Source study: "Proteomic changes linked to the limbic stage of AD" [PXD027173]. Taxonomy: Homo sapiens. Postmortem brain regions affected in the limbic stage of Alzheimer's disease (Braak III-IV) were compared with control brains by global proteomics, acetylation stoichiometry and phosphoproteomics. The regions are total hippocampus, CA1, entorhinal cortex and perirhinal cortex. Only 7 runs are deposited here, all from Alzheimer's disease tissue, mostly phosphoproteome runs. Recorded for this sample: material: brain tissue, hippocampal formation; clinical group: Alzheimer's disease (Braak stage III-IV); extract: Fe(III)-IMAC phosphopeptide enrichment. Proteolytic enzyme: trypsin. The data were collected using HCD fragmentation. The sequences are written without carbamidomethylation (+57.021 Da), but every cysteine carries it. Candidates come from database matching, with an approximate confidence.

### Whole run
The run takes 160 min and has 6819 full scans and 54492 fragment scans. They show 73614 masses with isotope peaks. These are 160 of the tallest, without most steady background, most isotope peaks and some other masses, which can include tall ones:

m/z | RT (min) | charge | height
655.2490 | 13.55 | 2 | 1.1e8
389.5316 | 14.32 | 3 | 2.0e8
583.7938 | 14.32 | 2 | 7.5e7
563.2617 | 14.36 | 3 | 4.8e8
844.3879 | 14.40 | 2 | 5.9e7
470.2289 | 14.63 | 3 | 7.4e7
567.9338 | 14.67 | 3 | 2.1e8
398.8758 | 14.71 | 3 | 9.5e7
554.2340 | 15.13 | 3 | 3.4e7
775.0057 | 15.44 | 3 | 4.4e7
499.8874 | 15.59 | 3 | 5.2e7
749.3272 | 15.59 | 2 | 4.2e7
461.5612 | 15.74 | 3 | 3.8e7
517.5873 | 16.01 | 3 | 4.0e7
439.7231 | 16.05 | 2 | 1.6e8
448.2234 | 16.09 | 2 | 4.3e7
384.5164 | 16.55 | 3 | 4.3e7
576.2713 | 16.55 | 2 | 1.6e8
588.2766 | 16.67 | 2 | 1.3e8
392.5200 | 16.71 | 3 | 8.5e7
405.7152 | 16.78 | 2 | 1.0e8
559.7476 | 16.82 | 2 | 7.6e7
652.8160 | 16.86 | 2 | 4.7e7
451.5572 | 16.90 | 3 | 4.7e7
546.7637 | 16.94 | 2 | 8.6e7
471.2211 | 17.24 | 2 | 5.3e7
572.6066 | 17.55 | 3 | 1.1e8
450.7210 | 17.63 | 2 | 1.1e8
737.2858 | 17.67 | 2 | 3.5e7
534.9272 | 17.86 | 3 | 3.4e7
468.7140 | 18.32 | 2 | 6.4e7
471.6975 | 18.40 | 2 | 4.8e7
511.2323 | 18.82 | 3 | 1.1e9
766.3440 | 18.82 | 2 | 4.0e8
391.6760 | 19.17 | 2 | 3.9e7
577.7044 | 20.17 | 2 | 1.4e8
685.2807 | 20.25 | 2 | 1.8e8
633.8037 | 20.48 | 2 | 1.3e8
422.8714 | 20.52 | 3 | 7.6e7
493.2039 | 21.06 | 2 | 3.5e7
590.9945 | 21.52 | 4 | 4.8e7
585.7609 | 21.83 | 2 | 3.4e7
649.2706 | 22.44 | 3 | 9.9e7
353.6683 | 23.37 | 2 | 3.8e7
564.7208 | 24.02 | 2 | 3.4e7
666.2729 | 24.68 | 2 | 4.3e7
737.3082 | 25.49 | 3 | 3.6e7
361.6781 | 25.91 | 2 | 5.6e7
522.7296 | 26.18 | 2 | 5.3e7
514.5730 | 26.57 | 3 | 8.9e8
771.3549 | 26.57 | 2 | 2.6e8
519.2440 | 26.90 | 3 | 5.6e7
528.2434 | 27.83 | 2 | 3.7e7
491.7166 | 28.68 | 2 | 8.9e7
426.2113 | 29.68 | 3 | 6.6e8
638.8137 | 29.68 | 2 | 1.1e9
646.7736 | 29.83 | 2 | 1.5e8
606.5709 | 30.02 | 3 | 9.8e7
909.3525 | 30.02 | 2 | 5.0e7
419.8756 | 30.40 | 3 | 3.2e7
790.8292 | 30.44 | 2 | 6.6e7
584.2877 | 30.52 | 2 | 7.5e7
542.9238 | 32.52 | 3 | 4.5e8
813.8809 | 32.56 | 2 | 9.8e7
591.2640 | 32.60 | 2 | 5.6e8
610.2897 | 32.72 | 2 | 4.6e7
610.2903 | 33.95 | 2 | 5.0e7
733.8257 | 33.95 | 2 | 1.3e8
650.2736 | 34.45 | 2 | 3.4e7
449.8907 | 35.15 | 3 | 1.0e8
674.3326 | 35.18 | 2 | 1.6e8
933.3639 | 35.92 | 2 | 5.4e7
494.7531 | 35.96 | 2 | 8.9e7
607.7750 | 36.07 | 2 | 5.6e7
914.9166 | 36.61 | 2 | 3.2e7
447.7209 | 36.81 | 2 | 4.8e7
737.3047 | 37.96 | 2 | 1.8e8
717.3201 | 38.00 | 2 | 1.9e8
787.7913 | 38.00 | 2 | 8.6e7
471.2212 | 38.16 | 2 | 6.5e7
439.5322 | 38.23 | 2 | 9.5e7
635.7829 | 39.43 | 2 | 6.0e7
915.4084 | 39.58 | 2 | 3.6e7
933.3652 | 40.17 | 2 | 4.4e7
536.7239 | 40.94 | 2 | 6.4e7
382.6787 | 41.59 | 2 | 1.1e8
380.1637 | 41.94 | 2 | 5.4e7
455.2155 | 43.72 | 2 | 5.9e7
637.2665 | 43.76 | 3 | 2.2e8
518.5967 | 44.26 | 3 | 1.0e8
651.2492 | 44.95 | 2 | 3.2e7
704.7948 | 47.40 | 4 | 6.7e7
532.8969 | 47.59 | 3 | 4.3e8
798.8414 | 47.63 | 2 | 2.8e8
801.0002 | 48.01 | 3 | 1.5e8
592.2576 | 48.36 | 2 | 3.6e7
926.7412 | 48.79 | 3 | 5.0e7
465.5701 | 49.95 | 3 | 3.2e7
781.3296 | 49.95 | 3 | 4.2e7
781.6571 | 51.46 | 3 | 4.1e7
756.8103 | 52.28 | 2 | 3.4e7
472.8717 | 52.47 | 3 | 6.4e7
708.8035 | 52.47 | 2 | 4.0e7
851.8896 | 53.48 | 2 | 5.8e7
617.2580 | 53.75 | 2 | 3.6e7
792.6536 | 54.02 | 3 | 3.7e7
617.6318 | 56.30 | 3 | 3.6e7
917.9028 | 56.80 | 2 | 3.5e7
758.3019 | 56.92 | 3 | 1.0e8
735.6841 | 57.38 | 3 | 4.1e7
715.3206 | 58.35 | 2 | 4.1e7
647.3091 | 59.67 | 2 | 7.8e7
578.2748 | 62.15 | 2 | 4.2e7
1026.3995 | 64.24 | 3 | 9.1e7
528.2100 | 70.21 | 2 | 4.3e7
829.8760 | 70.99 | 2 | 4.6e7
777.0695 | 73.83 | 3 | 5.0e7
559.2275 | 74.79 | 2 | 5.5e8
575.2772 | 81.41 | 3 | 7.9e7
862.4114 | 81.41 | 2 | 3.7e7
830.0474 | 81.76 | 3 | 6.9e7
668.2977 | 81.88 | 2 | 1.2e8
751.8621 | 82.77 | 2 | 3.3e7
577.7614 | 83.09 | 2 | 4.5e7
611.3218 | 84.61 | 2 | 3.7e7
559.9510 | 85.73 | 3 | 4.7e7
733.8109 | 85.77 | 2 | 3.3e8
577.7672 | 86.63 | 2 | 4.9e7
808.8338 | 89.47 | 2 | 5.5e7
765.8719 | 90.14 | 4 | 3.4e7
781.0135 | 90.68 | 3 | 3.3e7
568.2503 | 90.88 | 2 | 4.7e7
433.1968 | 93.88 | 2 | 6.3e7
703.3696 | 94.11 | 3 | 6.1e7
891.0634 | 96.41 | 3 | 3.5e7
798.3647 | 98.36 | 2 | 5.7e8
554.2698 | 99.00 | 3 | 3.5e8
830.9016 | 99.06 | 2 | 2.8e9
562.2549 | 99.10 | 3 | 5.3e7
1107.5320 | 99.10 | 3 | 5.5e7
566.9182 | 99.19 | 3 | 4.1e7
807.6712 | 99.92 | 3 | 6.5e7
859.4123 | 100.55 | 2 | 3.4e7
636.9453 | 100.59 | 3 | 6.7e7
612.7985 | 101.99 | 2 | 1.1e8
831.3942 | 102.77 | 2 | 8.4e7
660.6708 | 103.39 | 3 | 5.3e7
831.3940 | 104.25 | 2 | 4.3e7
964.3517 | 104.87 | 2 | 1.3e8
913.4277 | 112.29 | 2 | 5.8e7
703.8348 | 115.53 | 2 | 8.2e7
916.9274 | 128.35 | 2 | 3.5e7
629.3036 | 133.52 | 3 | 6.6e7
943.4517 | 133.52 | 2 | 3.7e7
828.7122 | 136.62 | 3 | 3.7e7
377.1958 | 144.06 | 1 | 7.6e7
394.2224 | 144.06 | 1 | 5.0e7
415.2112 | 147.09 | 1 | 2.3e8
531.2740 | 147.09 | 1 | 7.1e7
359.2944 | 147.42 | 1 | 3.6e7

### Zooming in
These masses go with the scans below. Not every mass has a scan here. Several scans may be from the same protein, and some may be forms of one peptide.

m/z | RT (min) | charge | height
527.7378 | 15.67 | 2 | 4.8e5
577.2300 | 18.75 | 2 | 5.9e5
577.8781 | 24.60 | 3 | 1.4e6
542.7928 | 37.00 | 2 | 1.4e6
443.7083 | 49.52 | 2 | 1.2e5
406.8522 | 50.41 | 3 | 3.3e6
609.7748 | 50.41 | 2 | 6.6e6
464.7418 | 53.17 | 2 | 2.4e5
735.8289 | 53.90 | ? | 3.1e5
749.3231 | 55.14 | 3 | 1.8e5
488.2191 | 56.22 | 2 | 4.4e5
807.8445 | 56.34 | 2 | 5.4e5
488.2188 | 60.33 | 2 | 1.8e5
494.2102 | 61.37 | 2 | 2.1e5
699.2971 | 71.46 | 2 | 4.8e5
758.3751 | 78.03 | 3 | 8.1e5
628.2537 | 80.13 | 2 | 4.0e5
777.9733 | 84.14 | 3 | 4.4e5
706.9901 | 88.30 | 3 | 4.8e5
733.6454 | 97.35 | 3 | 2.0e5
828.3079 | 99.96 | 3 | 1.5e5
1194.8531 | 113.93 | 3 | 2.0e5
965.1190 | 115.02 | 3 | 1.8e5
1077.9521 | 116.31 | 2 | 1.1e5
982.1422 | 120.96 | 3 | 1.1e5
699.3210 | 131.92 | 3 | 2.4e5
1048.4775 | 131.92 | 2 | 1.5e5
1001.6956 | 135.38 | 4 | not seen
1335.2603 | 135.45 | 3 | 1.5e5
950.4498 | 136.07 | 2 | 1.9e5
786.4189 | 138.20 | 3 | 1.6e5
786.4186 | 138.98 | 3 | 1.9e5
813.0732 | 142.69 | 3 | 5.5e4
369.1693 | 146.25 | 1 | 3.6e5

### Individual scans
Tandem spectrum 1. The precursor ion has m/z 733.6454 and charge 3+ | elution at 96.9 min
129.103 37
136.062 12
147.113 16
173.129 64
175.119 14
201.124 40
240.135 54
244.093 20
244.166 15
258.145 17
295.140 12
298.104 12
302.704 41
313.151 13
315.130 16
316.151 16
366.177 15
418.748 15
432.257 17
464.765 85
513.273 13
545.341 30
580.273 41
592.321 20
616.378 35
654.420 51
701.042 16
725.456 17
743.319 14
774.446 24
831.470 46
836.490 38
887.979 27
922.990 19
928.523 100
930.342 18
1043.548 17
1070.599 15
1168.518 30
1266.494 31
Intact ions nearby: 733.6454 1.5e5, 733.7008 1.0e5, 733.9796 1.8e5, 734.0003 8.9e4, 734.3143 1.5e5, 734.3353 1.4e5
Putative peptide: EMS[Phospho]PS[Phospho]PPAAQDPGGTALVSAR
ID confidence: probable
Lower-ranked matches: nothing close
Peak labels: 175.119: y1, 240.135: internal PAA, 258.145: internal VSA, 313.151: internal PGGT, 315.130: internal AQD, 432.257: y4, 464.765: y10^2, 513.273: y11-18^2, 545.341: y5, 580.273: internal PPAAQD, 616.378: y6, 774.446: y8, 831.470: y9, 928.523: y10, 930.342: b9-98, 1043.548: y11

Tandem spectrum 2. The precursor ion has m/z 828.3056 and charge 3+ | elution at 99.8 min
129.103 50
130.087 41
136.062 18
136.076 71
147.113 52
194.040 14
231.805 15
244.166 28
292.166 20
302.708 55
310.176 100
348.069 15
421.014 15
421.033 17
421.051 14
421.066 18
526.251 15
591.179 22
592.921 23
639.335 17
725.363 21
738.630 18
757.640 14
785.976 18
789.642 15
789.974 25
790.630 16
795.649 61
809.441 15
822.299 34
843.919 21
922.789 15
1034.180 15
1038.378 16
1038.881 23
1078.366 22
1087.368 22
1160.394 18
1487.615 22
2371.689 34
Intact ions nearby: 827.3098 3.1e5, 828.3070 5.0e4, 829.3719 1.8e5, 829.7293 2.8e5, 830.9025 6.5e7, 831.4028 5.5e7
Putative peptide: none found

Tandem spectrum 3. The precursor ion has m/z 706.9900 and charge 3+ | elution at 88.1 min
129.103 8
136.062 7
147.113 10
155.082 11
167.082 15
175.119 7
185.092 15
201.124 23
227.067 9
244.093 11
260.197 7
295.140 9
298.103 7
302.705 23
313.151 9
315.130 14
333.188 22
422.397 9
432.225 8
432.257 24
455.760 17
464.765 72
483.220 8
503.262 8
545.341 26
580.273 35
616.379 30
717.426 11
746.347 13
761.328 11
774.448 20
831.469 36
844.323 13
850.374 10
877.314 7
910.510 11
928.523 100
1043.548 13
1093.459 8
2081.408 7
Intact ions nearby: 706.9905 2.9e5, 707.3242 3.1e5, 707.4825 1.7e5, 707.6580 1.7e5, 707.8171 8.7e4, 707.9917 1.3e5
Against scan 1, the neutral mass is about 79.97 Da lighter. The peaks in common include scan 1's y4, y5, y6, y8, y9, y10, y10^2 and y11.
Putative peptide: EMSPS[Phospho]PPAAQDPGGTALVSAR
ID confidence: possible
Lower-ranked matches: EMS[Phospho]PSPPAAQDPGGTALVSAR (possible)
The peaks do not settle the modification site.
Peak labels for the first candidate: 155.082: internal PG, 167.082: internal SP-18, 175.119: y1, 185.092: internal SP, 244.093: internal QD, 313.151: internal PGGT, 315.130: internal AQD, 333.188: y3, 432.257: y4, 455.760: y10-18^2, 464.765: y10^2, 483.220: internal PAAQD, 545.341: y5, 580.273: internal PPAAQD, 616.379: y6, 717.426: y7, 774.448: y8, 831.469: y9, 850.374: b9-98, 877.314: b8, 910.510: y10-18, 928.523: y10, 1043.548: y11, 1093.459: b11-98

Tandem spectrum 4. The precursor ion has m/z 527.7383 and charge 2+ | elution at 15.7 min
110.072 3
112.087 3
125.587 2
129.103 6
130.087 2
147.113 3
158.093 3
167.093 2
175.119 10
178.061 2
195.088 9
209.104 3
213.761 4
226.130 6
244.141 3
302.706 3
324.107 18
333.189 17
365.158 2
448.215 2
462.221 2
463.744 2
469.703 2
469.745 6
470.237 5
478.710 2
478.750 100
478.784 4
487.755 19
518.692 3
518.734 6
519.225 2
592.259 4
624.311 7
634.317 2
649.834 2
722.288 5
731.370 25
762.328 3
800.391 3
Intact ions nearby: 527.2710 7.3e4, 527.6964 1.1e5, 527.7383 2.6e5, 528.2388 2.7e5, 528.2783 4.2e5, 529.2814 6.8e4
Putative peptide: RS[Phospho]PSVDSAR
ID confidence: confident
Lower-ranked matches: nothing close
Peak labels: 112.087: immonium R-17, 158.093: y1-17, 175.119: y1, 226.130: b2-98, 324.107: b2, 333.189: y3, 448.215: y4, 478.750: parent-98^2, 518.734: parent-18^2, 519.225: parent-17^2, 624.311: b6-98, 634.317: y6, 722.288: b6, 731.370: y7, 800.391: y8-98

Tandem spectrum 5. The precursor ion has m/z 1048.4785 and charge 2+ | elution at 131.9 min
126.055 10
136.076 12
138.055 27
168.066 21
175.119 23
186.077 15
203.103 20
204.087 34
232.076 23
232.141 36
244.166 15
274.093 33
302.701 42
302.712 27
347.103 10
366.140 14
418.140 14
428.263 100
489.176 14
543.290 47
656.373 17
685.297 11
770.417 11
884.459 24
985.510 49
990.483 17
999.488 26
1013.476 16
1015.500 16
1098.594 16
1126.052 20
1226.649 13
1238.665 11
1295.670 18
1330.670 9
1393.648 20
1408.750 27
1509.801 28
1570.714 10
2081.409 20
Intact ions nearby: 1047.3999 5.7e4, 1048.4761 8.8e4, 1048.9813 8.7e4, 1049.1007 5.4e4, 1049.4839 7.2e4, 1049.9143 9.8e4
Putative peptide: ACADATLS[Phospho]QITNNIDPVGR
ID confidence: confident
Lower-ranked matches: nothing close
Peak labels: 175.119: y1, 232.076: b2, 232.141: y2, 347.103: internal CAD, 418.140: b4, 428.263: y4, 489.176: b5, 543.290: y5, 656.373: y6, 685.297: b7-18, 770.417: y7, 884.459: y8, 985.510: y9, 999.488: parent-98^2, 1013.476: b10-98, 1098.594: y10, 1226.649: y11, 1295.670: y12-98, 1393.648: y12, 1408.750: y13-98, 1509.801: y14-98, 1570.714: b15-98

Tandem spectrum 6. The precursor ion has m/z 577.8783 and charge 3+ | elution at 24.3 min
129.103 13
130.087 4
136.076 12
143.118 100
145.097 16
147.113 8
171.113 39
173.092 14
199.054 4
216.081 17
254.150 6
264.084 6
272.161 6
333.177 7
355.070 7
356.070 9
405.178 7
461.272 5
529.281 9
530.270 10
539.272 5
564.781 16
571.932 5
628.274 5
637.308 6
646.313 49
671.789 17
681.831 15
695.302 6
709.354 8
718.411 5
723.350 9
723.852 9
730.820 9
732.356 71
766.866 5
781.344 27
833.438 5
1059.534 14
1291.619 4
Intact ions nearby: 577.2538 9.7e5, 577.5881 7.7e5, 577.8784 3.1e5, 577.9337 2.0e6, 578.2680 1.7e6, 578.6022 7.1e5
Putative peptide: CMSCSSYRES[Phospho]QEK
ID confidence: possible
Lower-ranked matches: CMSCS[Phospho]SYRESQEK (unlikely); CMSCSS[Phospho]YRESQEK (unlikely)
The peaks do not settle the modification site.
Peak labels for the first candidate: 129.103: y1-18, 130.087: y1-17, 136.076: immonium Y, 147.113: y1, 264.084: a2, 628.274: y10-98^2, 671.789: y11-98^2

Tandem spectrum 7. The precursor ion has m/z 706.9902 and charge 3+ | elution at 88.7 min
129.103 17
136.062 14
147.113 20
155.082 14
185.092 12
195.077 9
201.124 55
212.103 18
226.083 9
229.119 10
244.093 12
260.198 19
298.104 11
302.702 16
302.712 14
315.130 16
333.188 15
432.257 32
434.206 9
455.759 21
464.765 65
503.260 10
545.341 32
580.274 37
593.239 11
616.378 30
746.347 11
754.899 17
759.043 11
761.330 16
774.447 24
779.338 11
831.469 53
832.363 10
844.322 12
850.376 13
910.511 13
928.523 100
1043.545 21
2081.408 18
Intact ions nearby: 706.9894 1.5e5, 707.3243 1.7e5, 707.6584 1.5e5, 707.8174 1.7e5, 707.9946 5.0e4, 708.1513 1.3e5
Compared with scan 1, the neutral mass is about 79.97 Da lighter. Recurring here: that scan's y4, y5, y6, y8, y9, y10, y10^2 and y11.
Putative peptide: EMSPS[Phospho]PPAAQDPGGTALVSAR
ID confidence: possible
Lower-ranked matches: EMS[Phospho]PSPPAAQDPGGTALVSAR (possible)
The peaks do not settle the modification site.
Peak labels for the first candidate: 155.082: internal PG, 185.092: internal SP, 212.103: internal PGG, 244.093: internal QD, 315.130: internal AQD, 333.188: y3, 432.257: y4, 455.759: y10-18^2, 464.765: y10^2, 545.341: y5, 580.274: internal PPAAQD, 616.378: y6, 774.447: y8, 779.338: b8-98, 831.469: y9, 850.376: b9-98, 910.511: y10-18, 928.523: y10, 1043.545: y11

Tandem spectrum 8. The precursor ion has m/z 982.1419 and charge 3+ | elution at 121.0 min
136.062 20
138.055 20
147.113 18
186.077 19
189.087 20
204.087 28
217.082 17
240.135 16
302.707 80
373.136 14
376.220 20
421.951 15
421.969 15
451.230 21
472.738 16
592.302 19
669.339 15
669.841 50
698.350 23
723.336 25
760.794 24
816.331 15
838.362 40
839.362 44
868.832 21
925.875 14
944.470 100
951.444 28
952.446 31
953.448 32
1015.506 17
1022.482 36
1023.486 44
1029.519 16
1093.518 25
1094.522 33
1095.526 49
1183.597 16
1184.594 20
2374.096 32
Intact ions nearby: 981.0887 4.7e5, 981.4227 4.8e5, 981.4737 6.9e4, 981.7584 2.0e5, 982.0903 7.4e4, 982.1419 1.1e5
Putative peptide: no peptide assigned

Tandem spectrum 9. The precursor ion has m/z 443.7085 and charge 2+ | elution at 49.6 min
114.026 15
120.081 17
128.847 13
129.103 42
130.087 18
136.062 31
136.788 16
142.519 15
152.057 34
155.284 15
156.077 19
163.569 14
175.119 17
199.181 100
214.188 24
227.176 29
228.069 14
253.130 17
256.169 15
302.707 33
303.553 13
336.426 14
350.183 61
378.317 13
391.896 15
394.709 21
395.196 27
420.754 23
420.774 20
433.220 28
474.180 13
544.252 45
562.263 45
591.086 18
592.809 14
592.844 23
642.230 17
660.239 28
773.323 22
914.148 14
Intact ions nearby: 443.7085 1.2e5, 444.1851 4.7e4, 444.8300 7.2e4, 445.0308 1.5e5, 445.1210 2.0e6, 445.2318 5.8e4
Putative peptide: IIET[Phospho]PPH
ID confidence: confident
Lower-ranked matches: nothing close
Peak labels: 156.077: y1, 199.181: a2, 227.176: b2, 253.130: y2, 350.183: y3, 433.220: y4-98, 562.263: y5-98, 642.230: y5-18, 660.239: y5, 773.323: y6

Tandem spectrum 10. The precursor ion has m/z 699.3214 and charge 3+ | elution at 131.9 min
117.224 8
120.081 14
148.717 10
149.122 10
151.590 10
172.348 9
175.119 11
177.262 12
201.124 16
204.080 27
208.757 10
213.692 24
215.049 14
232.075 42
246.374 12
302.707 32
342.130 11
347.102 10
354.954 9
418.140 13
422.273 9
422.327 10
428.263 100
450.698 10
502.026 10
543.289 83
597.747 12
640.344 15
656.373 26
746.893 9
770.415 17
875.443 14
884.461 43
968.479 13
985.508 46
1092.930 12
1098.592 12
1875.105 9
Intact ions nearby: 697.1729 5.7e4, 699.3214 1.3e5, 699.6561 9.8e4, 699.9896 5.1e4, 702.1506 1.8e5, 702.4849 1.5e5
The same neutral mass as scan 5, in a different charge state and at about the same time. The peaks in common include that scan's y1, y4, y5, y6, y7, y8, y9 and y10.
Putative peptide: ACADATLS[Phospho]QITNNIDPVGR
ID confidence: possible
Lower-ranked matches: ACADAT[Phospho]LSQITNNIDPVGR (possible)
The peaks do not settle the modification site.
Peak labels for the first candidate: 175.119: y1, 204.080: a2, 232.075: b2, 347.102: internal CAD, 418.140: b4, 428.263: y4, 543.289: y5, 656.373: y6, 770.415: y7, 884.461: y8, 968.479: y9-17, 985.508: y9, 1098.592: y10

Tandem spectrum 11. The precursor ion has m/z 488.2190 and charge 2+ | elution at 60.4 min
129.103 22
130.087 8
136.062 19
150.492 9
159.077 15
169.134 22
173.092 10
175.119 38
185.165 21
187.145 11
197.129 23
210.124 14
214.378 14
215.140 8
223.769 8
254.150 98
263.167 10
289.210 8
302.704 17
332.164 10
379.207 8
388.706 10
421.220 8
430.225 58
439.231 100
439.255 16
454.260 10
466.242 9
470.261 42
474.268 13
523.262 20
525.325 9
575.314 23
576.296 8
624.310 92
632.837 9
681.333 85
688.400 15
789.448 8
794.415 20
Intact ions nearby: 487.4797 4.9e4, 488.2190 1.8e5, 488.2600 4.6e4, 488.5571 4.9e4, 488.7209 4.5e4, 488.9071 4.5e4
Putative peptide: T[Phospho]LGTGSFGR
ID confidence: confident
Lower-ranked matches: nothing close
Peak labels: 159.077: internal GT, 175.119: y1, 197.129: b2-98, 254.150: b3-98, 332.164: y7-18^2, 379.207: y3, 388.706: y8-18^2, 439.231: parent-98^2, 466.242: y4, 523.262: y5, 624.310: y6, 681.333: y7, 794.415: y8

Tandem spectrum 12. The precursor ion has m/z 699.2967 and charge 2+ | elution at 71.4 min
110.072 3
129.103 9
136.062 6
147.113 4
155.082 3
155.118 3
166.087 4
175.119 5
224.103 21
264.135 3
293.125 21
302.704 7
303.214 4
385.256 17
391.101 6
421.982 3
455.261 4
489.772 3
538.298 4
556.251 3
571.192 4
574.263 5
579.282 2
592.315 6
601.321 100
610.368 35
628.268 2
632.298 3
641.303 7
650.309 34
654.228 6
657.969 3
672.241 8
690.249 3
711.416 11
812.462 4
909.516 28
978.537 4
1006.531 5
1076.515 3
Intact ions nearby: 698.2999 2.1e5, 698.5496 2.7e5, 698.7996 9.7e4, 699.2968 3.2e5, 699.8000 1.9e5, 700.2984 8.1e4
Putative peptide: S[Phospho]GPS[Phospho]PTTPQPLR
ID confidence: confident
Lower-ranked matches: nothing close
Peak labels: 155.082: internal GP, 175.119: y1, 224.103: b3-98, 385.256: y3, 391.101: b4-98, 455.261: y8^2, 489.772: y9-98^2, 538.298: y10-98^2, 610.368: y5, 650.309: parent-98^2, 690.249: b7-98, 711.416: y6, 812.462: y7, 909.516: y8, 978.537: y9-98, 1076.515: y9

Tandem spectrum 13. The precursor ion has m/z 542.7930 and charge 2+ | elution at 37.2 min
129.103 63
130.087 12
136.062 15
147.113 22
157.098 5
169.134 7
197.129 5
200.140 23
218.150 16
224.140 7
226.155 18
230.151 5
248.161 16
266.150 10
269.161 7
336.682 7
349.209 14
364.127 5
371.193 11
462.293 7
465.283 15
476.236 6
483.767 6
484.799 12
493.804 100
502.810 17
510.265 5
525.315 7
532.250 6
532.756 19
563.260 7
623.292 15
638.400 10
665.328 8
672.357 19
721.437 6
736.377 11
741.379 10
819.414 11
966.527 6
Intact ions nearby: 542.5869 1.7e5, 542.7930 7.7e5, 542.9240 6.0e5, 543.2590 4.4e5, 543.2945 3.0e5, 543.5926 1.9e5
Putative peptide: RS[Phospho]SLVITTK
ID confidence: possible
Lower-ranked matches: RSS[Phospho]LVITTK (possible)
The peaks do not settle the modification site.
Peak labels for the first candidate: 129.103: y1-18, 130.087: y1-17, 147.113: y1, 230.151: y2-18, 248.161: y2, 349.209: y3, 462.293: y4, 493.804: parent-98^2, 525.315: b5-98, 623.292: b5, 638.400: b6-98, 736.377: b6, 819.414: b7-18

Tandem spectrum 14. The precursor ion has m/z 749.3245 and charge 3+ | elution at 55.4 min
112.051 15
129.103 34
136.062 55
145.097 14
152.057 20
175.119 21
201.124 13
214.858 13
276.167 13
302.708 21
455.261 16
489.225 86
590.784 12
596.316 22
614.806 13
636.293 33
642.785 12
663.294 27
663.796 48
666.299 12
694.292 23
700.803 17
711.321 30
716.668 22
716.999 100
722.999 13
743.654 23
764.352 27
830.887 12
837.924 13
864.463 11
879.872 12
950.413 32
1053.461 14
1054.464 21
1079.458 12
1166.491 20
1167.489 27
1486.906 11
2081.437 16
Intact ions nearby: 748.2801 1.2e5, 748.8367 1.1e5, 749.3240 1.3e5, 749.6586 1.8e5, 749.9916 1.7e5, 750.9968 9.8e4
Putative peptide: RS[Phospho]EQLKEESEGEQFPGCR
ID confidence: probable
Lower-ranked matches: nothing close
Peak labels: 175.119: y1, 489.225: y4, 596.316: b5-98, 636.293: y5, 666.299: a5, 694.292: b5, 716.668: parent-98^3, 743.654: parent-17^3, 764.352: y6, 950.413: y8, 1079.458: y9, 1166.491: y10, 1167.489: y10 iso1

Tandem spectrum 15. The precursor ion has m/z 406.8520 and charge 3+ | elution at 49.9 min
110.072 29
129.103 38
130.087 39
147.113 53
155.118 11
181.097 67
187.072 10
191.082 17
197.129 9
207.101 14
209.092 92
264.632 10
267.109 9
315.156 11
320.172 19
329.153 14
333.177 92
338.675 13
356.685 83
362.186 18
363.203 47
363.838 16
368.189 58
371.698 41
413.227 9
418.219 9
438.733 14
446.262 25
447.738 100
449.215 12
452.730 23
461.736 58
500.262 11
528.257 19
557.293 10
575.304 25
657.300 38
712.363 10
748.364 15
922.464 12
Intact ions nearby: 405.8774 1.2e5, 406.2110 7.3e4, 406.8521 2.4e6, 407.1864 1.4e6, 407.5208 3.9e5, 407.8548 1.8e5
Putative peptide: EPS[Phospho]LHEIGEK
ID confidence: confident
Lower-ranked matches: nothing close
Peak labels: 110.072: immonium H, 129.103: y1-18, 130.087: y1-17, 147.113: y1, 187.072: internal GE, 209.092: b2-18, 267.109: internal HE, 333.177: y3, 356.685: y6^2, 363.838: y9^3, 413.227: y7^2, 446.262: y4, 447.738: y8-98^2, 557.293: y5-18, 575.304: y5, 712.363: y6

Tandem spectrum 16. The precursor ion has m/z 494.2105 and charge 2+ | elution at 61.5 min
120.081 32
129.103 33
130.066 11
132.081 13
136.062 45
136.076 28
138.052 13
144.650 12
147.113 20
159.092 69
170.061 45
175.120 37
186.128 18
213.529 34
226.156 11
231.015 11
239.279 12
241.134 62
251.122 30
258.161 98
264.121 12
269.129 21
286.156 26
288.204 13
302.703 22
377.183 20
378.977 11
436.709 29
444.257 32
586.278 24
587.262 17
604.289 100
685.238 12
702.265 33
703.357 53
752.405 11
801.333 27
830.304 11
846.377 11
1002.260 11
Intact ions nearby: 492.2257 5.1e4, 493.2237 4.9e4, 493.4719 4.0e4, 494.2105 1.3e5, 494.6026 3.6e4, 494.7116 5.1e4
Putative peptide: WVCSS[Phospho]LR
ID confidence: possible
Lower-ranked matches: WVCS[Phospho]SLR (possible)
The peaks do not settle the modification site.
Peak labels for the first candidate: 159.092: immonium W, 175.120: y1, 258.161: a2, 286.156: b2, 288.204: y2, 444.257: y4-98, 604.289: y5-98, 685.238: y5-17, 702.265: y5, 703.357: y6-98, 801.333: y6

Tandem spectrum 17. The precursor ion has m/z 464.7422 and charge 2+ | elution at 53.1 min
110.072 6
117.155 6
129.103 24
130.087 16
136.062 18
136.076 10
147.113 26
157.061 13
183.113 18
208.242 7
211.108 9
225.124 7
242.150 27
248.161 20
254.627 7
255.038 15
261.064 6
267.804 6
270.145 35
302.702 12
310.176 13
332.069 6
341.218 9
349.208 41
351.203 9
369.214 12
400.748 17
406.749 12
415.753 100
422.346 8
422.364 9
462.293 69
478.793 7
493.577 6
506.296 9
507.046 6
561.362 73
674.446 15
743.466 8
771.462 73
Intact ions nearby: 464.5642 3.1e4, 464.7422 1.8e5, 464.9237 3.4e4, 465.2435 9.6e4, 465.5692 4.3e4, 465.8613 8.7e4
Putative peptide: SS[Phospho]LVITTK
ID confidence: likely
Lower-ranked matches: S[Phospho]SLVITTK (unlikely)
The peaks do not settle the modification site.
Peak labels for the first candidate: 129.103: y1-18, 130.087: y1-17, 147.113: y1, 157.061: b2-98, 248.161: y2, 255.038: b2, 270.145: b3-98, 349.208: y3, 369.214: b4-98, 415.753: parent-98^2, 462.293: y4, 561.362: y5, 674.446: y6, 743.466: y7-98

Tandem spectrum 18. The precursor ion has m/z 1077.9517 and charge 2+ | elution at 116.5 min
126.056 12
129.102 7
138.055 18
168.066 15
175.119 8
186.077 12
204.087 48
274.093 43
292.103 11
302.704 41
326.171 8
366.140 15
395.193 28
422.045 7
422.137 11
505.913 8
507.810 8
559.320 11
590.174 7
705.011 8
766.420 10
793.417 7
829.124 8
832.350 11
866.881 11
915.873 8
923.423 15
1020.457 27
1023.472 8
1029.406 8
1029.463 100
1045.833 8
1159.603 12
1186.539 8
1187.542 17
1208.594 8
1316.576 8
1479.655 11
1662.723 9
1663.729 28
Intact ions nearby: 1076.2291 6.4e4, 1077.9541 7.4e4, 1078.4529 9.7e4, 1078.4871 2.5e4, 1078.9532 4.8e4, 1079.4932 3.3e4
Putative peptide: PDLS[Phospho]PSYEYDDFSPSVTR
ID confidence: probable
Lower-ranked matches: nothing close
Peak labels: 175.119: y1, 326.171: b3, 395.193: b4-98, 559.320: y5, 793.417: y7, 1023.472: y9, 1186.539: y10, 1662.723: y14

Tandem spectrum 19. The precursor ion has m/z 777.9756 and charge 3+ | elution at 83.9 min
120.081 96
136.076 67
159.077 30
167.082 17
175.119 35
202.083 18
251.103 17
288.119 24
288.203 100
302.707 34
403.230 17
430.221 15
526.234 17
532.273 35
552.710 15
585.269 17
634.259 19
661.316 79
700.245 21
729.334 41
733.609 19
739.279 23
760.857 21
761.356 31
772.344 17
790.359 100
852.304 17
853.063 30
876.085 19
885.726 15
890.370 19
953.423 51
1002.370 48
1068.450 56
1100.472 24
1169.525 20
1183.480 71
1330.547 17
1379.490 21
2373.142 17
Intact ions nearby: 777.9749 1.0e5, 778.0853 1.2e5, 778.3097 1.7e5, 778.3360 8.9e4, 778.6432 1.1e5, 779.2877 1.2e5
Putative peptide: FRGS[Phospho]GDTSNFDDYEEEDIR
ID confidence: probable
Lower-ranked matches: nothing close
Peak labels: 120.081: immonium F, 136.076: immonium Y, 175.119: y1, 202.083: internal SN, 288.203: y2, 403.230: y3, 430.221: b4-98, 526.234: b10-98^2, 532.273: y4, 661.316: y5, 700.245: b6, 772.344: y6-18, 790.359: y6, 953.423: y7, 1002.370: b9, 1068.450: y8, 1183.480: y9, 1330.547: y10, 1379.490: b12

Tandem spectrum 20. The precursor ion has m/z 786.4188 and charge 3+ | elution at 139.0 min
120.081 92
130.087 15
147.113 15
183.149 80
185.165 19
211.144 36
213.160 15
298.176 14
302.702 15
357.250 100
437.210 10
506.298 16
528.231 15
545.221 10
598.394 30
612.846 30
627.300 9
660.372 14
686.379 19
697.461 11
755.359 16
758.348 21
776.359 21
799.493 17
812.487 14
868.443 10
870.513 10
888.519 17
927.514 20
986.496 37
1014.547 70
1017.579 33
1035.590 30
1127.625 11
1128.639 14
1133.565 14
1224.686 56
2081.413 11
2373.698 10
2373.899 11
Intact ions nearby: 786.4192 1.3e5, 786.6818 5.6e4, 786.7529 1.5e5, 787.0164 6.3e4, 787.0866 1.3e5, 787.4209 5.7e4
Putative peptide: VIST[Phospho]PPTPIFPISDDVGAIPIK
ID confidence: possible
Lower-ranked matches: VIS[Phospho]TPPTPIFPISDDVGAIPIK (unlikely); VISTPPT[Phospho]PIFPISDDVGAIPIK (unlikely)
The peaks do not settle the modification site.
Peak labels for the first candidate: 120.081: immonium F, 130.087: y1-17, 147.113: y1, 183.149: internal PI-28, 185.165: a2, 211.144: internal PI, 213.160: b2, 298.176: internal PIS, 357.250: y3, 506.298: internal PPTPI, 528.231: internal PISDD, 598.394: y6, 612.846: y12^2, 627.300: internal PISDDV, 686.379: y13^2, 697.461: y7, 758.348: b7-18, 776.359: b7, 812.487: y8, 888.519: b9-98, 927.514: y9, 986.496: b9, 1014.547: y10, 1035.590: b10-98, 1127.625: y11, 1133.565: b10, 1224.686: y12

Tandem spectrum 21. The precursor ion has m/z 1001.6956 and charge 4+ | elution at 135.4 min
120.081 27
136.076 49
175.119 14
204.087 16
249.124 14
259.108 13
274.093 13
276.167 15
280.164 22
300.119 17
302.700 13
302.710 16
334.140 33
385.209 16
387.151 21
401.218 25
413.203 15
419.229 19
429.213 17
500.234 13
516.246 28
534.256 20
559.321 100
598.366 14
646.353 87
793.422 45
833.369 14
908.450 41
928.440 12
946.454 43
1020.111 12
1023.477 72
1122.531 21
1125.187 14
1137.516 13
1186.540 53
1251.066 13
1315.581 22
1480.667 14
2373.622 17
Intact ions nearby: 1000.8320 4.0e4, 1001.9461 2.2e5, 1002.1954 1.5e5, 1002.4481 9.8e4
Compared with scan 18, the neutral mass is about 1848.86 Da heavier. Shared peaks include that scan's y1, y5, y7, y9 and y10.
Putative peptide: EFGISPSDIPFSQGSGSRPDLS[Phospho]PSYEYDDFSPSVTR
ID confidence: possible
Lower-ranked matches: EFGISPSDIPFSQGS[Phospho]GSRPDLSPSYEYDDFSPSVTR (unlikely); EFGISPSDIPFSQGSGS[Phospho]RPDLSPSYEYDDFSPSVTR (unlikely)
The peaks do not settle the modification site.
Peak labels for the first candidate: 120.081: immonium F, 136.076: immonium Y, 175.119: y1, 249.124: a2, 259.108: b2-18, 276.167: y2, 280.164: y5^2, 300.119: internal PSD, 334.140: b3, 385.209: internal ISPS, 387.151: internal SPSD, 413.203: internal PSDI, 429.213: b4-18, 516.246: b5-18, 534.256: b5, 559.321: y5, 646.353: y6, 793.422: y7, 833.369: b8, 908.450: y8, 928.440: b9-18, 946.454: b9, 1020.111: y27^3, 1023.477: y9, 1122.531: b22-98^2, 1186.540: y10, 1251.066: y23-98^2, 1315.581: y11, 1480.667: y27-98^2

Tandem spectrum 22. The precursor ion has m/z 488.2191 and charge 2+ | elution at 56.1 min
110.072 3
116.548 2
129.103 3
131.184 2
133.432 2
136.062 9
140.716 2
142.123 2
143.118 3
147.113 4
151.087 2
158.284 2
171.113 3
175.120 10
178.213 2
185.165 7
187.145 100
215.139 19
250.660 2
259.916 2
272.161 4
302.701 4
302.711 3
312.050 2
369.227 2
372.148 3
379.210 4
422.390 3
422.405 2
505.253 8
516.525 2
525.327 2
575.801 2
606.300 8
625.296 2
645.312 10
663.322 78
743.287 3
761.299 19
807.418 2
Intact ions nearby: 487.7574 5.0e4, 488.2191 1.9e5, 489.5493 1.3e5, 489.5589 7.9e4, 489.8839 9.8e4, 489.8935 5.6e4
Putative peptide: TLGTGS[Phospho]FGR
ID confidence: probable
Lower-ranked matches: TLGT[Phospho]GSFGR (unlikely)
The peaks do not settle the modification site.
Peak labels for the first candidate: 143.118: internal LG-28, 171.113: internal LG, 175.120: y1, 187.145: a2, 215.139: b2, 272.161: b3, 372.148: y7-18^2, 379.210: y3, 505.253: y5-98, 606.300: y6-98, 663.322: y7-98, 743.287: y7-18, 761.299: y7

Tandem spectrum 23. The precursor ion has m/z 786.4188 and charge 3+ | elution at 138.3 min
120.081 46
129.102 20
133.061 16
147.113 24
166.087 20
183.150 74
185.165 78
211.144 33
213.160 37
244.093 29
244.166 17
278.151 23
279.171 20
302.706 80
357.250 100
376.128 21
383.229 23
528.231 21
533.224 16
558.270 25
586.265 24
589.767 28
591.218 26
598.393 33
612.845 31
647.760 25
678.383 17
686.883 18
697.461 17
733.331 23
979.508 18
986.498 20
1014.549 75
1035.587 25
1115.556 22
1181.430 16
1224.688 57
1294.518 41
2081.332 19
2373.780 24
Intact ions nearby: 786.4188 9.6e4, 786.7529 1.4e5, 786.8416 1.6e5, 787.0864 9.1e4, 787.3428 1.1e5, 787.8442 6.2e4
Putative peptide: VIST[Phospho]PPTPIFPISDDVGAIPIK
ID confidence: possible
Lower-ranked matches: VISTPPT[Phospho]PIFPISDDVGAIPIK (unlikely); VIS[Phospho]TPPTPIFPISDDVGAIPIK (unlikely)
The peaks do not settle the modification site.
Peak labels for the first candidate: 120.081: immonium F, 129.102: y1-18, 147.113: y1, 183.150: internal PI-28, 185.165: a2, 211.144: internal PI, 213.160: b2, 357.250: y3, 376.128: internal T[Phospho]PP, 383.229: b4-98, 528.231: internal PISDD, 598.393: y6, 612.845: y12^2, 678.383: b7-98, 697.461: y7, 986.498: b9, 1014.549: y10, 1035.587: b10-98, 1115.556: b10-18, 1224.688: y12

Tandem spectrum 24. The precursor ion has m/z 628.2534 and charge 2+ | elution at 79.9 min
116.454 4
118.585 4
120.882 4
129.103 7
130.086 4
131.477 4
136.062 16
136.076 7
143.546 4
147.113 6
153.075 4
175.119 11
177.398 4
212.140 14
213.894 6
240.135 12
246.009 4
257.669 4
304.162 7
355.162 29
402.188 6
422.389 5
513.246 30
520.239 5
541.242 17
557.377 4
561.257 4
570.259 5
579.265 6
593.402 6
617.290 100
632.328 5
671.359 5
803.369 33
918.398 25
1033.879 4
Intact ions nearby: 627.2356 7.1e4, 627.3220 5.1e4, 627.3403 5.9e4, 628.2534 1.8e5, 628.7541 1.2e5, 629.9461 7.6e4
Putative peptide: GS[Phospho]LDWPSEER
ID confidence: confident
Lower-ranked matches: nothing close
Peak labels: 175.119: y1, 240.135: b3-98, 304.162: y2, 355.162: b4-98, 402.188: y6^2, 520.239: y4, 541.242: b5-98, 579.265: parent-98^2, 617.290: y5, 803.369: y6, 918.398: y7

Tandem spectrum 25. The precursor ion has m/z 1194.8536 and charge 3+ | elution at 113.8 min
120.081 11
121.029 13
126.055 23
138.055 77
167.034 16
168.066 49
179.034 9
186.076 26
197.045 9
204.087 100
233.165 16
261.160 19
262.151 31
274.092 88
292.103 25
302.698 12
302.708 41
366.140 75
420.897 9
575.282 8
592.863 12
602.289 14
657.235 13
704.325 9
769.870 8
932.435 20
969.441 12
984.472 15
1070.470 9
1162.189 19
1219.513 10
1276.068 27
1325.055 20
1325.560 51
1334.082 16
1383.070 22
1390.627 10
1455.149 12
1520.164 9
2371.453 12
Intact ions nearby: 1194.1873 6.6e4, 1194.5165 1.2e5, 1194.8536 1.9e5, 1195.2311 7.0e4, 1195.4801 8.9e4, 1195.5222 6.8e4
Putative peptide: LFGQEELDPDSLSDASGS[Phospho]DGGRGPEPGVEPQDSR isolated at M+2
ID confidence: unlikely
Lower-ranked matches: LFGQEELDPDSLS[Phospho]DASGSDGGRGPEPGVEPQDSR isolated at M+2 (unlikely); LFGQEELDPDS[Phospho]LSDASGSDGGRGPEPGVEPQDSR isolated at M+2 (unlikely); LFGQEELDPDSLSDAS[Phospho]GSDGGRGPEPGVEPQDSR isolated at M+2 (unlikely)
The peaks do not settle the modification site.
Peak labels for the first candidate: 120.081: immonium F, 233.165: a2, 261.160: b2, 262.151: y2, 575.282: b5, 602.289: y5, 704.325: b6, 932.435: b8, 984.472: y9, 1276.068: y26-98^2, 1325.055: y26^2, 1325.560: y26^2 iso1

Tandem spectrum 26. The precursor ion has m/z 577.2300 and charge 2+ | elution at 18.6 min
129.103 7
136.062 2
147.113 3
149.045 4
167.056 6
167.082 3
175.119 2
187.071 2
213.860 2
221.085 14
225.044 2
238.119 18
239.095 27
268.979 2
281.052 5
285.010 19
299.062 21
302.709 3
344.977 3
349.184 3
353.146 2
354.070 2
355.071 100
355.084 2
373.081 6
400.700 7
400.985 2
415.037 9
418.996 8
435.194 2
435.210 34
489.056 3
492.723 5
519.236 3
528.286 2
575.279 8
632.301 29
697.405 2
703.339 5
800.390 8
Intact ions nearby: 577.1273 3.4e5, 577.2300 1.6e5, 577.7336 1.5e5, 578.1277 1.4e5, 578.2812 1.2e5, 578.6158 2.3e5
Putative peptide: ADS[Phospho]PAGPESSR
ID confidence: confident
Lower-ranked matches: nothing close
Peak labels: 175.119: y1, 187.071: b2, 349.184: y3, 353.146: b4-98, 354.070: b3, 400.700: y8^2, 435.210: y9-98^2, 492.723: y10-98^2, 575.279: y5, 632.301: y6, 703.339: y7, 800.390: y8

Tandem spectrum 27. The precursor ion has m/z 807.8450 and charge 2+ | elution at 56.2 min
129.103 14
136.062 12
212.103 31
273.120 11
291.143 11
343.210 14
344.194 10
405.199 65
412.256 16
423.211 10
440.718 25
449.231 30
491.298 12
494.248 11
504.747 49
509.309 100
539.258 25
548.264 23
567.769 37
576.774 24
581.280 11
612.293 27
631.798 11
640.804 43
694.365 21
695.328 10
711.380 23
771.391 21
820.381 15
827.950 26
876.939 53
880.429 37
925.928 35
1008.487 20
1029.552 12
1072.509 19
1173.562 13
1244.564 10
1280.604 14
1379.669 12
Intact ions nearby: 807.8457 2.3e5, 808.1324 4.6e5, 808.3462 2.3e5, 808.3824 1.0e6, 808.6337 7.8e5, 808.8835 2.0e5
Putative peptide: AGSFT[Phospho]GTSDPEAAPAR
ID confidence: unlikely
Lower-ranked matches: AGSFTGTS[Phospho]DPEAAPAR (unlikely); AGSFTGT[Phospho]SDPEAAPAR (unlikely); AGS[Phospho]FTGTSDPEAAPAR (unlikely)
The peaks do not settle the modification site.
Peak labels for the first candidate: 343.210: y3, 405.199: y8-17^2, 694.365: y7-17, 711.380: y7

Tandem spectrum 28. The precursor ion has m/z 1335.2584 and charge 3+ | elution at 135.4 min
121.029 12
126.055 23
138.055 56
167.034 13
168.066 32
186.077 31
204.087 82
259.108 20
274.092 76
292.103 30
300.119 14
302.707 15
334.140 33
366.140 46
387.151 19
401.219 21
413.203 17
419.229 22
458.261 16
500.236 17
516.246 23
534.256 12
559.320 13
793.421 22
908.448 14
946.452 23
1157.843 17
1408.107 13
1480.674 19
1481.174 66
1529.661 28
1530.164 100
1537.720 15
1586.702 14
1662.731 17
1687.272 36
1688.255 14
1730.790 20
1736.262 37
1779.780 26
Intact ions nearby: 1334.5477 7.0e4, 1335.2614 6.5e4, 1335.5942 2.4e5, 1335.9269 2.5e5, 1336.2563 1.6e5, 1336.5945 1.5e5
Putative peptide: EFGISPSDIPFSQGSGSRPDLS[Phospho]PSYEYDDFSPSVTR
ID confidence: unlikely
Lower-ranked matches: EFGISPSDIPFS[Phospho]QGSGSRPDLSPSYEYDDFSPSVTR (unlikely); EFGISPSDIPFSQGSGS[Phospho]RPDLSPSYEYDDFSPSVTR (unlikely); EFGISPSDIPFSQGS[Phospho]GSRPDLSPSYEYDDFSPSVTR (unlikely)
The peaks do not settle the modification site.
Peak labels for the first candidate: 259.108: b2-18, 334.140: b3, 516.246: b5-18, 534.256: b5, 559.320: y5, 793.421: y7, 908.448: y8, 946.452: b9, 1480.674: y27-98^2, 1481.174: y27-98^2 iso1, 1529.661: y27^2, 1662.731: y14

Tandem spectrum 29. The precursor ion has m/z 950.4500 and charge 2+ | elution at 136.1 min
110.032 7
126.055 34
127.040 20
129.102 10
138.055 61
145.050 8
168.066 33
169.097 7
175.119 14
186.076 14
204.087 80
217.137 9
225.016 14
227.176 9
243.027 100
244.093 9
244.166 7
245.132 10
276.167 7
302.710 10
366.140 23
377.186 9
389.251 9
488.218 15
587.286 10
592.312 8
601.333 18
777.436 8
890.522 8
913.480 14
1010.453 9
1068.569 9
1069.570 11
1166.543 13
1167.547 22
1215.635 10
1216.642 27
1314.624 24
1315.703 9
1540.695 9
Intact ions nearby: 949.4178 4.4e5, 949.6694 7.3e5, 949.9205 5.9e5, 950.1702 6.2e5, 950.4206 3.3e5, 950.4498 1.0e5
Putative peptide: MIDQVFGVLES[Phospho]PELSR
ID confidence: probable
Lower-ranked matches: nothing close
Peak labels: 175.119: y1, 217.137: a2, 245.132: b2, 488.218: b4, 587.286: b5, 601.333: y5, 1010.453: y8, 1068.569: y10-98, 1069.570: y10-98 iso1, 1166.543: y10, 1215.635: y11-98

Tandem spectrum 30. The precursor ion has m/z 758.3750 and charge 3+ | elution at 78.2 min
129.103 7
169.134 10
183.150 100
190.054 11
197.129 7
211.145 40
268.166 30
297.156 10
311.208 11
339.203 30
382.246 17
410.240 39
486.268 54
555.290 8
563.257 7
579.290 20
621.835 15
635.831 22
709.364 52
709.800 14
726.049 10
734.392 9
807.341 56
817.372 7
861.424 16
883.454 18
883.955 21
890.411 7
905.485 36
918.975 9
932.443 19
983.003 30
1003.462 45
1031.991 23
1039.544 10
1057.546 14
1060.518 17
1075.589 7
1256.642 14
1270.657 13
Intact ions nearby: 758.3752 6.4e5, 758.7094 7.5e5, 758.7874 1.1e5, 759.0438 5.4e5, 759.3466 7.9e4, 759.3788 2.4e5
Putative peptide: PLGAAPQAEHQGLPVPGS[Phospho]PGGQK
ID confidence: confident
Lower-ranked matches: nothing close
Peak labels: 129.103: y1-18, 169.134: internal PV-28, 183.150: a2, 197.129: internal PV, 211.145: b2, 268.166: b3, 297.156: internal APQ, 311.208: a4, 339.203: b4, 382.246: a5, 410.240: b5, 486.268: y5, 555.290: y6-98, 563.257: internal PQAEH, 579.290: b12^2, 635.831: b13^2, 709.364: y8-98, 807.341: y8, 883.454: y18-98^2, 883.955: y18-98^2 iso1, 905.485: y10-98, 918.975: y19-98^2, 932.443: y18^2, 983.003: y21-98^2, 1003.462: y10, 1031.991: y21^2, 1039.544: y22-98^2, 1075.589: y12-98, 1270.657: b13

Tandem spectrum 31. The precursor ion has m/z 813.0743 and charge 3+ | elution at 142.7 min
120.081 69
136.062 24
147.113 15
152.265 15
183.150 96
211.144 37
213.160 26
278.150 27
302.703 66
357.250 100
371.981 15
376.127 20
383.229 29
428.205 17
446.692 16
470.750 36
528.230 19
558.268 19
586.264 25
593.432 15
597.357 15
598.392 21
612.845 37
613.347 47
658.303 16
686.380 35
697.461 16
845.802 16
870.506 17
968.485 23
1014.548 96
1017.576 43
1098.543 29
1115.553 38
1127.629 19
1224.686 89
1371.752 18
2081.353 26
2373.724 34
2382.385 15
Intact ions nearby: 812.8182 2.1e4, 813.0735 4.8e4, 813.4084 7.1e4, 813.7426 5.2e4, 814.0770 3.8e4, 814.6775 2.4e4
Putative peptide: VIST[Phospho]PPT[Phospho]PIFPISDDVGAIPIK
ID confidence: likely
Lower-ranked matches: VIS[Phospho]TPPT[Phospho]PIFPISDDVGAIPIK (unlikely)
The peaks do not settle the modification site.
Peak labels for the first candidate: 120.081: immonium F, 147.113: y1, 183.150: internal PI-28, 211.144: internal PI, 213.160: b2, 357.250: y3, 376.127: internal T[Phospho]PP, 383.229: b4-98, 528.230: internal PISDD, 586.264: internal PPT[Phospho]PI, 598.392: y6, 612.845: y12^2, 613.347: y12^2 iso1, 686.380: y13^2, 697.461: y7, 968.485: b9-98, 1014.548: y10, 1115.553: b10-98, 1127.629: y11, 1224.686: y12, 1371.752: y13

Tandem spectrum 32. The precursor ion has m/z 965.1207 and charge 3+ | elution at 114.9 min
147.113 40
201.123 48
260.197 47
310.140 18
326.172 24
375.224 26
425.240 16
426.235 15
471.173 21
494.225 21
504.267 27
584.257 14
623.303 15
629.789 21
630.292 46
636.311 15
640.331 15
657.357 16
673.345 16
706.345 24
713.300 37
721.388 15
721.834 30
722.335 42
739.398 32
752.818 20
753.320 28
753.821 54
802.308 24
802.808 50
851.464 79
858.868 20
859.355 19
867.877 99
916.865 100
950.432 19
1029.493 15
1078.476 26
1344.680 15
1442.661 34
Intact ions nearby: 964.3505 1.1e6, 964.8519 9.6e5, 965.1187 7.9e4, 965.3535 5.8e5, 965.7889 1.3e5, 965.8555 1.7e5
Putative peptide: SLNPDLVPDEEIEPSPET[Phospho]PPPPASSAK
ID confidence: likely
Lower-ranked matches: SLNPDLVPDEEIEPS[Phospho]PETPPPPASSAK (unlikely)
The peaks do not settle the modification site.
Peak labels for the first candidate: 147.113: y1, 201.123: b2, 326.172: internal PDL, 425.240: internal PDLV, 426.235: y9^2, 471.173: internal PDEE, 584.257: internal PDEEI, 623.303: b6-17, 629.789: y12^2, 640.331: b6, 657.357: y7, 713.300: internal PDEEIE, 721.388: b7-18, 721.834: y14^2, 722.335: y14^2 iso1, 739.398: b7, 851.464: y9, 1344.680: y14-98, 1442.661: y14

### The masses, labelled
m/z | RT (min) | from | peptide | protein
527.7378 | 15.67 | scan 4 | RS[Phospho]PSVDSAR | ARVCF
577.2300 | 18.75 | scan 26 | ADS[Phospho]PAGPESSR | CEP170B
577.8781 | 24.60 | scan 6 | CMSCSSYRES[Phospho]QEK (site uncertain) | PTPRZ1
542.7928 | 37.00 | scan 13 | RS[Phospho]SLVITTK (site uncertain) | KCNAB2 (or a close relative)
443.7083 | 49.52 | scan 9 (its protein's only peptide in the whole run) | IIET[Phospho]PPH | CLSTN3 (rests on one peptide)
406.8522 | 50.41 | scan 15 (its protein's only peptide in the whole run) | EPS[Phospho]LHEIGEK | FGF12 (rests on one peptide)
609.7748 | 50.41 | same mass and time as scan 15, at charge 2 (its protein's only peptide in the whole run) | EPS[Phospho]LHEIGEK | FGF12 (rests on one peptide)
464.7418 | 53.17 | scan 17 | SS[Phospho]LVITTK (site uncertain) | KCNAB2 (or a close relative)
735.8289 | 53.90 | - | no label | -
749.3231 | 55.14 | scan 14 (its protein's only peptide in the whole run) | RS[Phospho]EQLKEESEGEQFPGCR | SPON1 (rests on one peptide)
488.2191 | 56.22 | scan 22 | TLGTGS[Phospho]FGR (site uncertain) | PRKACB (or a close relative)
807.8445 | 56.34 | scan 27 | AGSFT[Phospho]GTSDPEAAPAR (only a guess) | CEP170B, if the peptide is right
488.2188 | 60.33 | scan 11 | T[Phospho]LGTGSFGR | PRKACB (or a close relative)
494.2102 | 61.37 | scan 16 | WVCSS[Phospho]LR (site uncertain) | FASN
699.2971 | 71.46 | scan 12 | S[Phospho]GPS[Phospho]PTTPQPLR | CEP170B
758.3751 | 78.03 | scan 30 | PLGAAPQAEHQGLPVPGS[Phospho]PGGQK | CEP170B
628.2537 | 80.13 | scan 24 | GS[Phospho]LDWPSEER | CEP170B
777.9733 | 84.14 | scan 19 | FRGS[Phospho]GDTSNFDDYEEEDIR | PRKACB
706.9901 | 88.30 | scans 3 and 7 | EMSPS[Phospho]PPAAQDPGGTALVSAR (site uncertain) | CEP170B
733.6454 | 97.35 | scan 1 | EMS[Phospho]PS[Phospho]PPAAQDPGGTALVSAR | CEP170B
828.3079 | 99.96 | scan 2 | no label | -
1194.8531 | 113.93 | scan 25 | LFGQEELDPDSLSDASGS[Phospho]DGGRGPEPGVEPQDSR isolated at M+2 (only a guess) | CEP170B, if the peptide is right
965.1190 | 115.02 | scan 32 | SLNPDLVPDEEIEPSPET[Phospho]PPPPASSAK (site uncertain) | KIF2A (or a close relative)
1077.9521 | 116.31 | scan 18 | PDLS[Phospho]PSYEYDDFSPSVTR | KIF2A
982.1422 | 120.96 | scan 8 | no label | -
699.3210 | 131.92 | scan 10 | ACADATLS[Phospho]QITNNIDPVGR (site uncertain) | GNB1
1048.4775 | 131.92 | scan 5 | ACADATLS[Phospho]QITNNIDPVGR | GNB1
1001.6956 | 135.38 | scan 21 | EFGISPSDIPFSQGSGSRPDLS[Phospho]PSYEYDDFSPSVTR (site uncertain) | KIF2A
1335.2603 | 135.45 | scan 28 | EFGISPSDIPFSQGSGSRPDLS[Phospho]PSYEYDDFSPSVTR (only a guess) | KIF2A, if the peptide is right
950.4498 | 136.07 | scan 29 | MIDQVFGVLES[Phospho]PELSR | CEP170B
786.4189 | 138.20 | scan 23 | VIST[Phospho]PPTPIFPISDDVGAIPIK (site uncertain) | PTPRZ1
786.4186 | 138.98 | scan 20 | VIST[Phospho]PPTPIFPISDDVGAIPIK (site uncertain) | PTPRZ1
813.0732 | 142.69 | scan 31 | VIST[Phospho]PPT[Phospho]PIFPISDDVGAIPIK (site uncertain) | PTPRZ1
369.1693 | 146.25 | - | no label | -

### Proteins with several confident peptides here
- Scans 1, 3, 7, 12, 24, 26, 29 and 30: 6 peptides of Centrosomal protein of 170 kDa protein B (CEP170B, Q9Y4F5). These scans cover residues 587-602, 638-660, 709-719, 969-980, 984-1004 and 1039-1048 of its 1589 residues. Scans 25 and 27 may belong here too.
- Scans 6, 20, 23 and 31: 2 peptides of Receptor-type tyrosine-protein phosphatase zeta (PTPRZ1, P23471). These scans cover residues 1442-1454 and 1681-1702 of its 2315 residues.
- Scans 11, 19 and 22: 2 peptides of cAMP-dependent protein kinase catalytic subunit beta (PRKACB, P22694). These scans cover residues 49-57 and 319-337 of its 351 residues. 1 of the peptides could also come from a close relative.
- Scans 13 and 17: 2 peptides of Voltage-gated potassium channel subunit beta-2 (KCNAB2, Q13303). These scans cover residues 110-118 of its 367 residues. Each could also come from a close relative.
- Scans 18, 21 and 32: 3 peptides of Isoform 4 of Kinesin-like protein KIF2A (KIF2A, O00139-4). These scans cover residues 61-87 and 552-587 of its 744 residues. 1 of the peptides could also come from a close relative. Scan 28 may belong here too.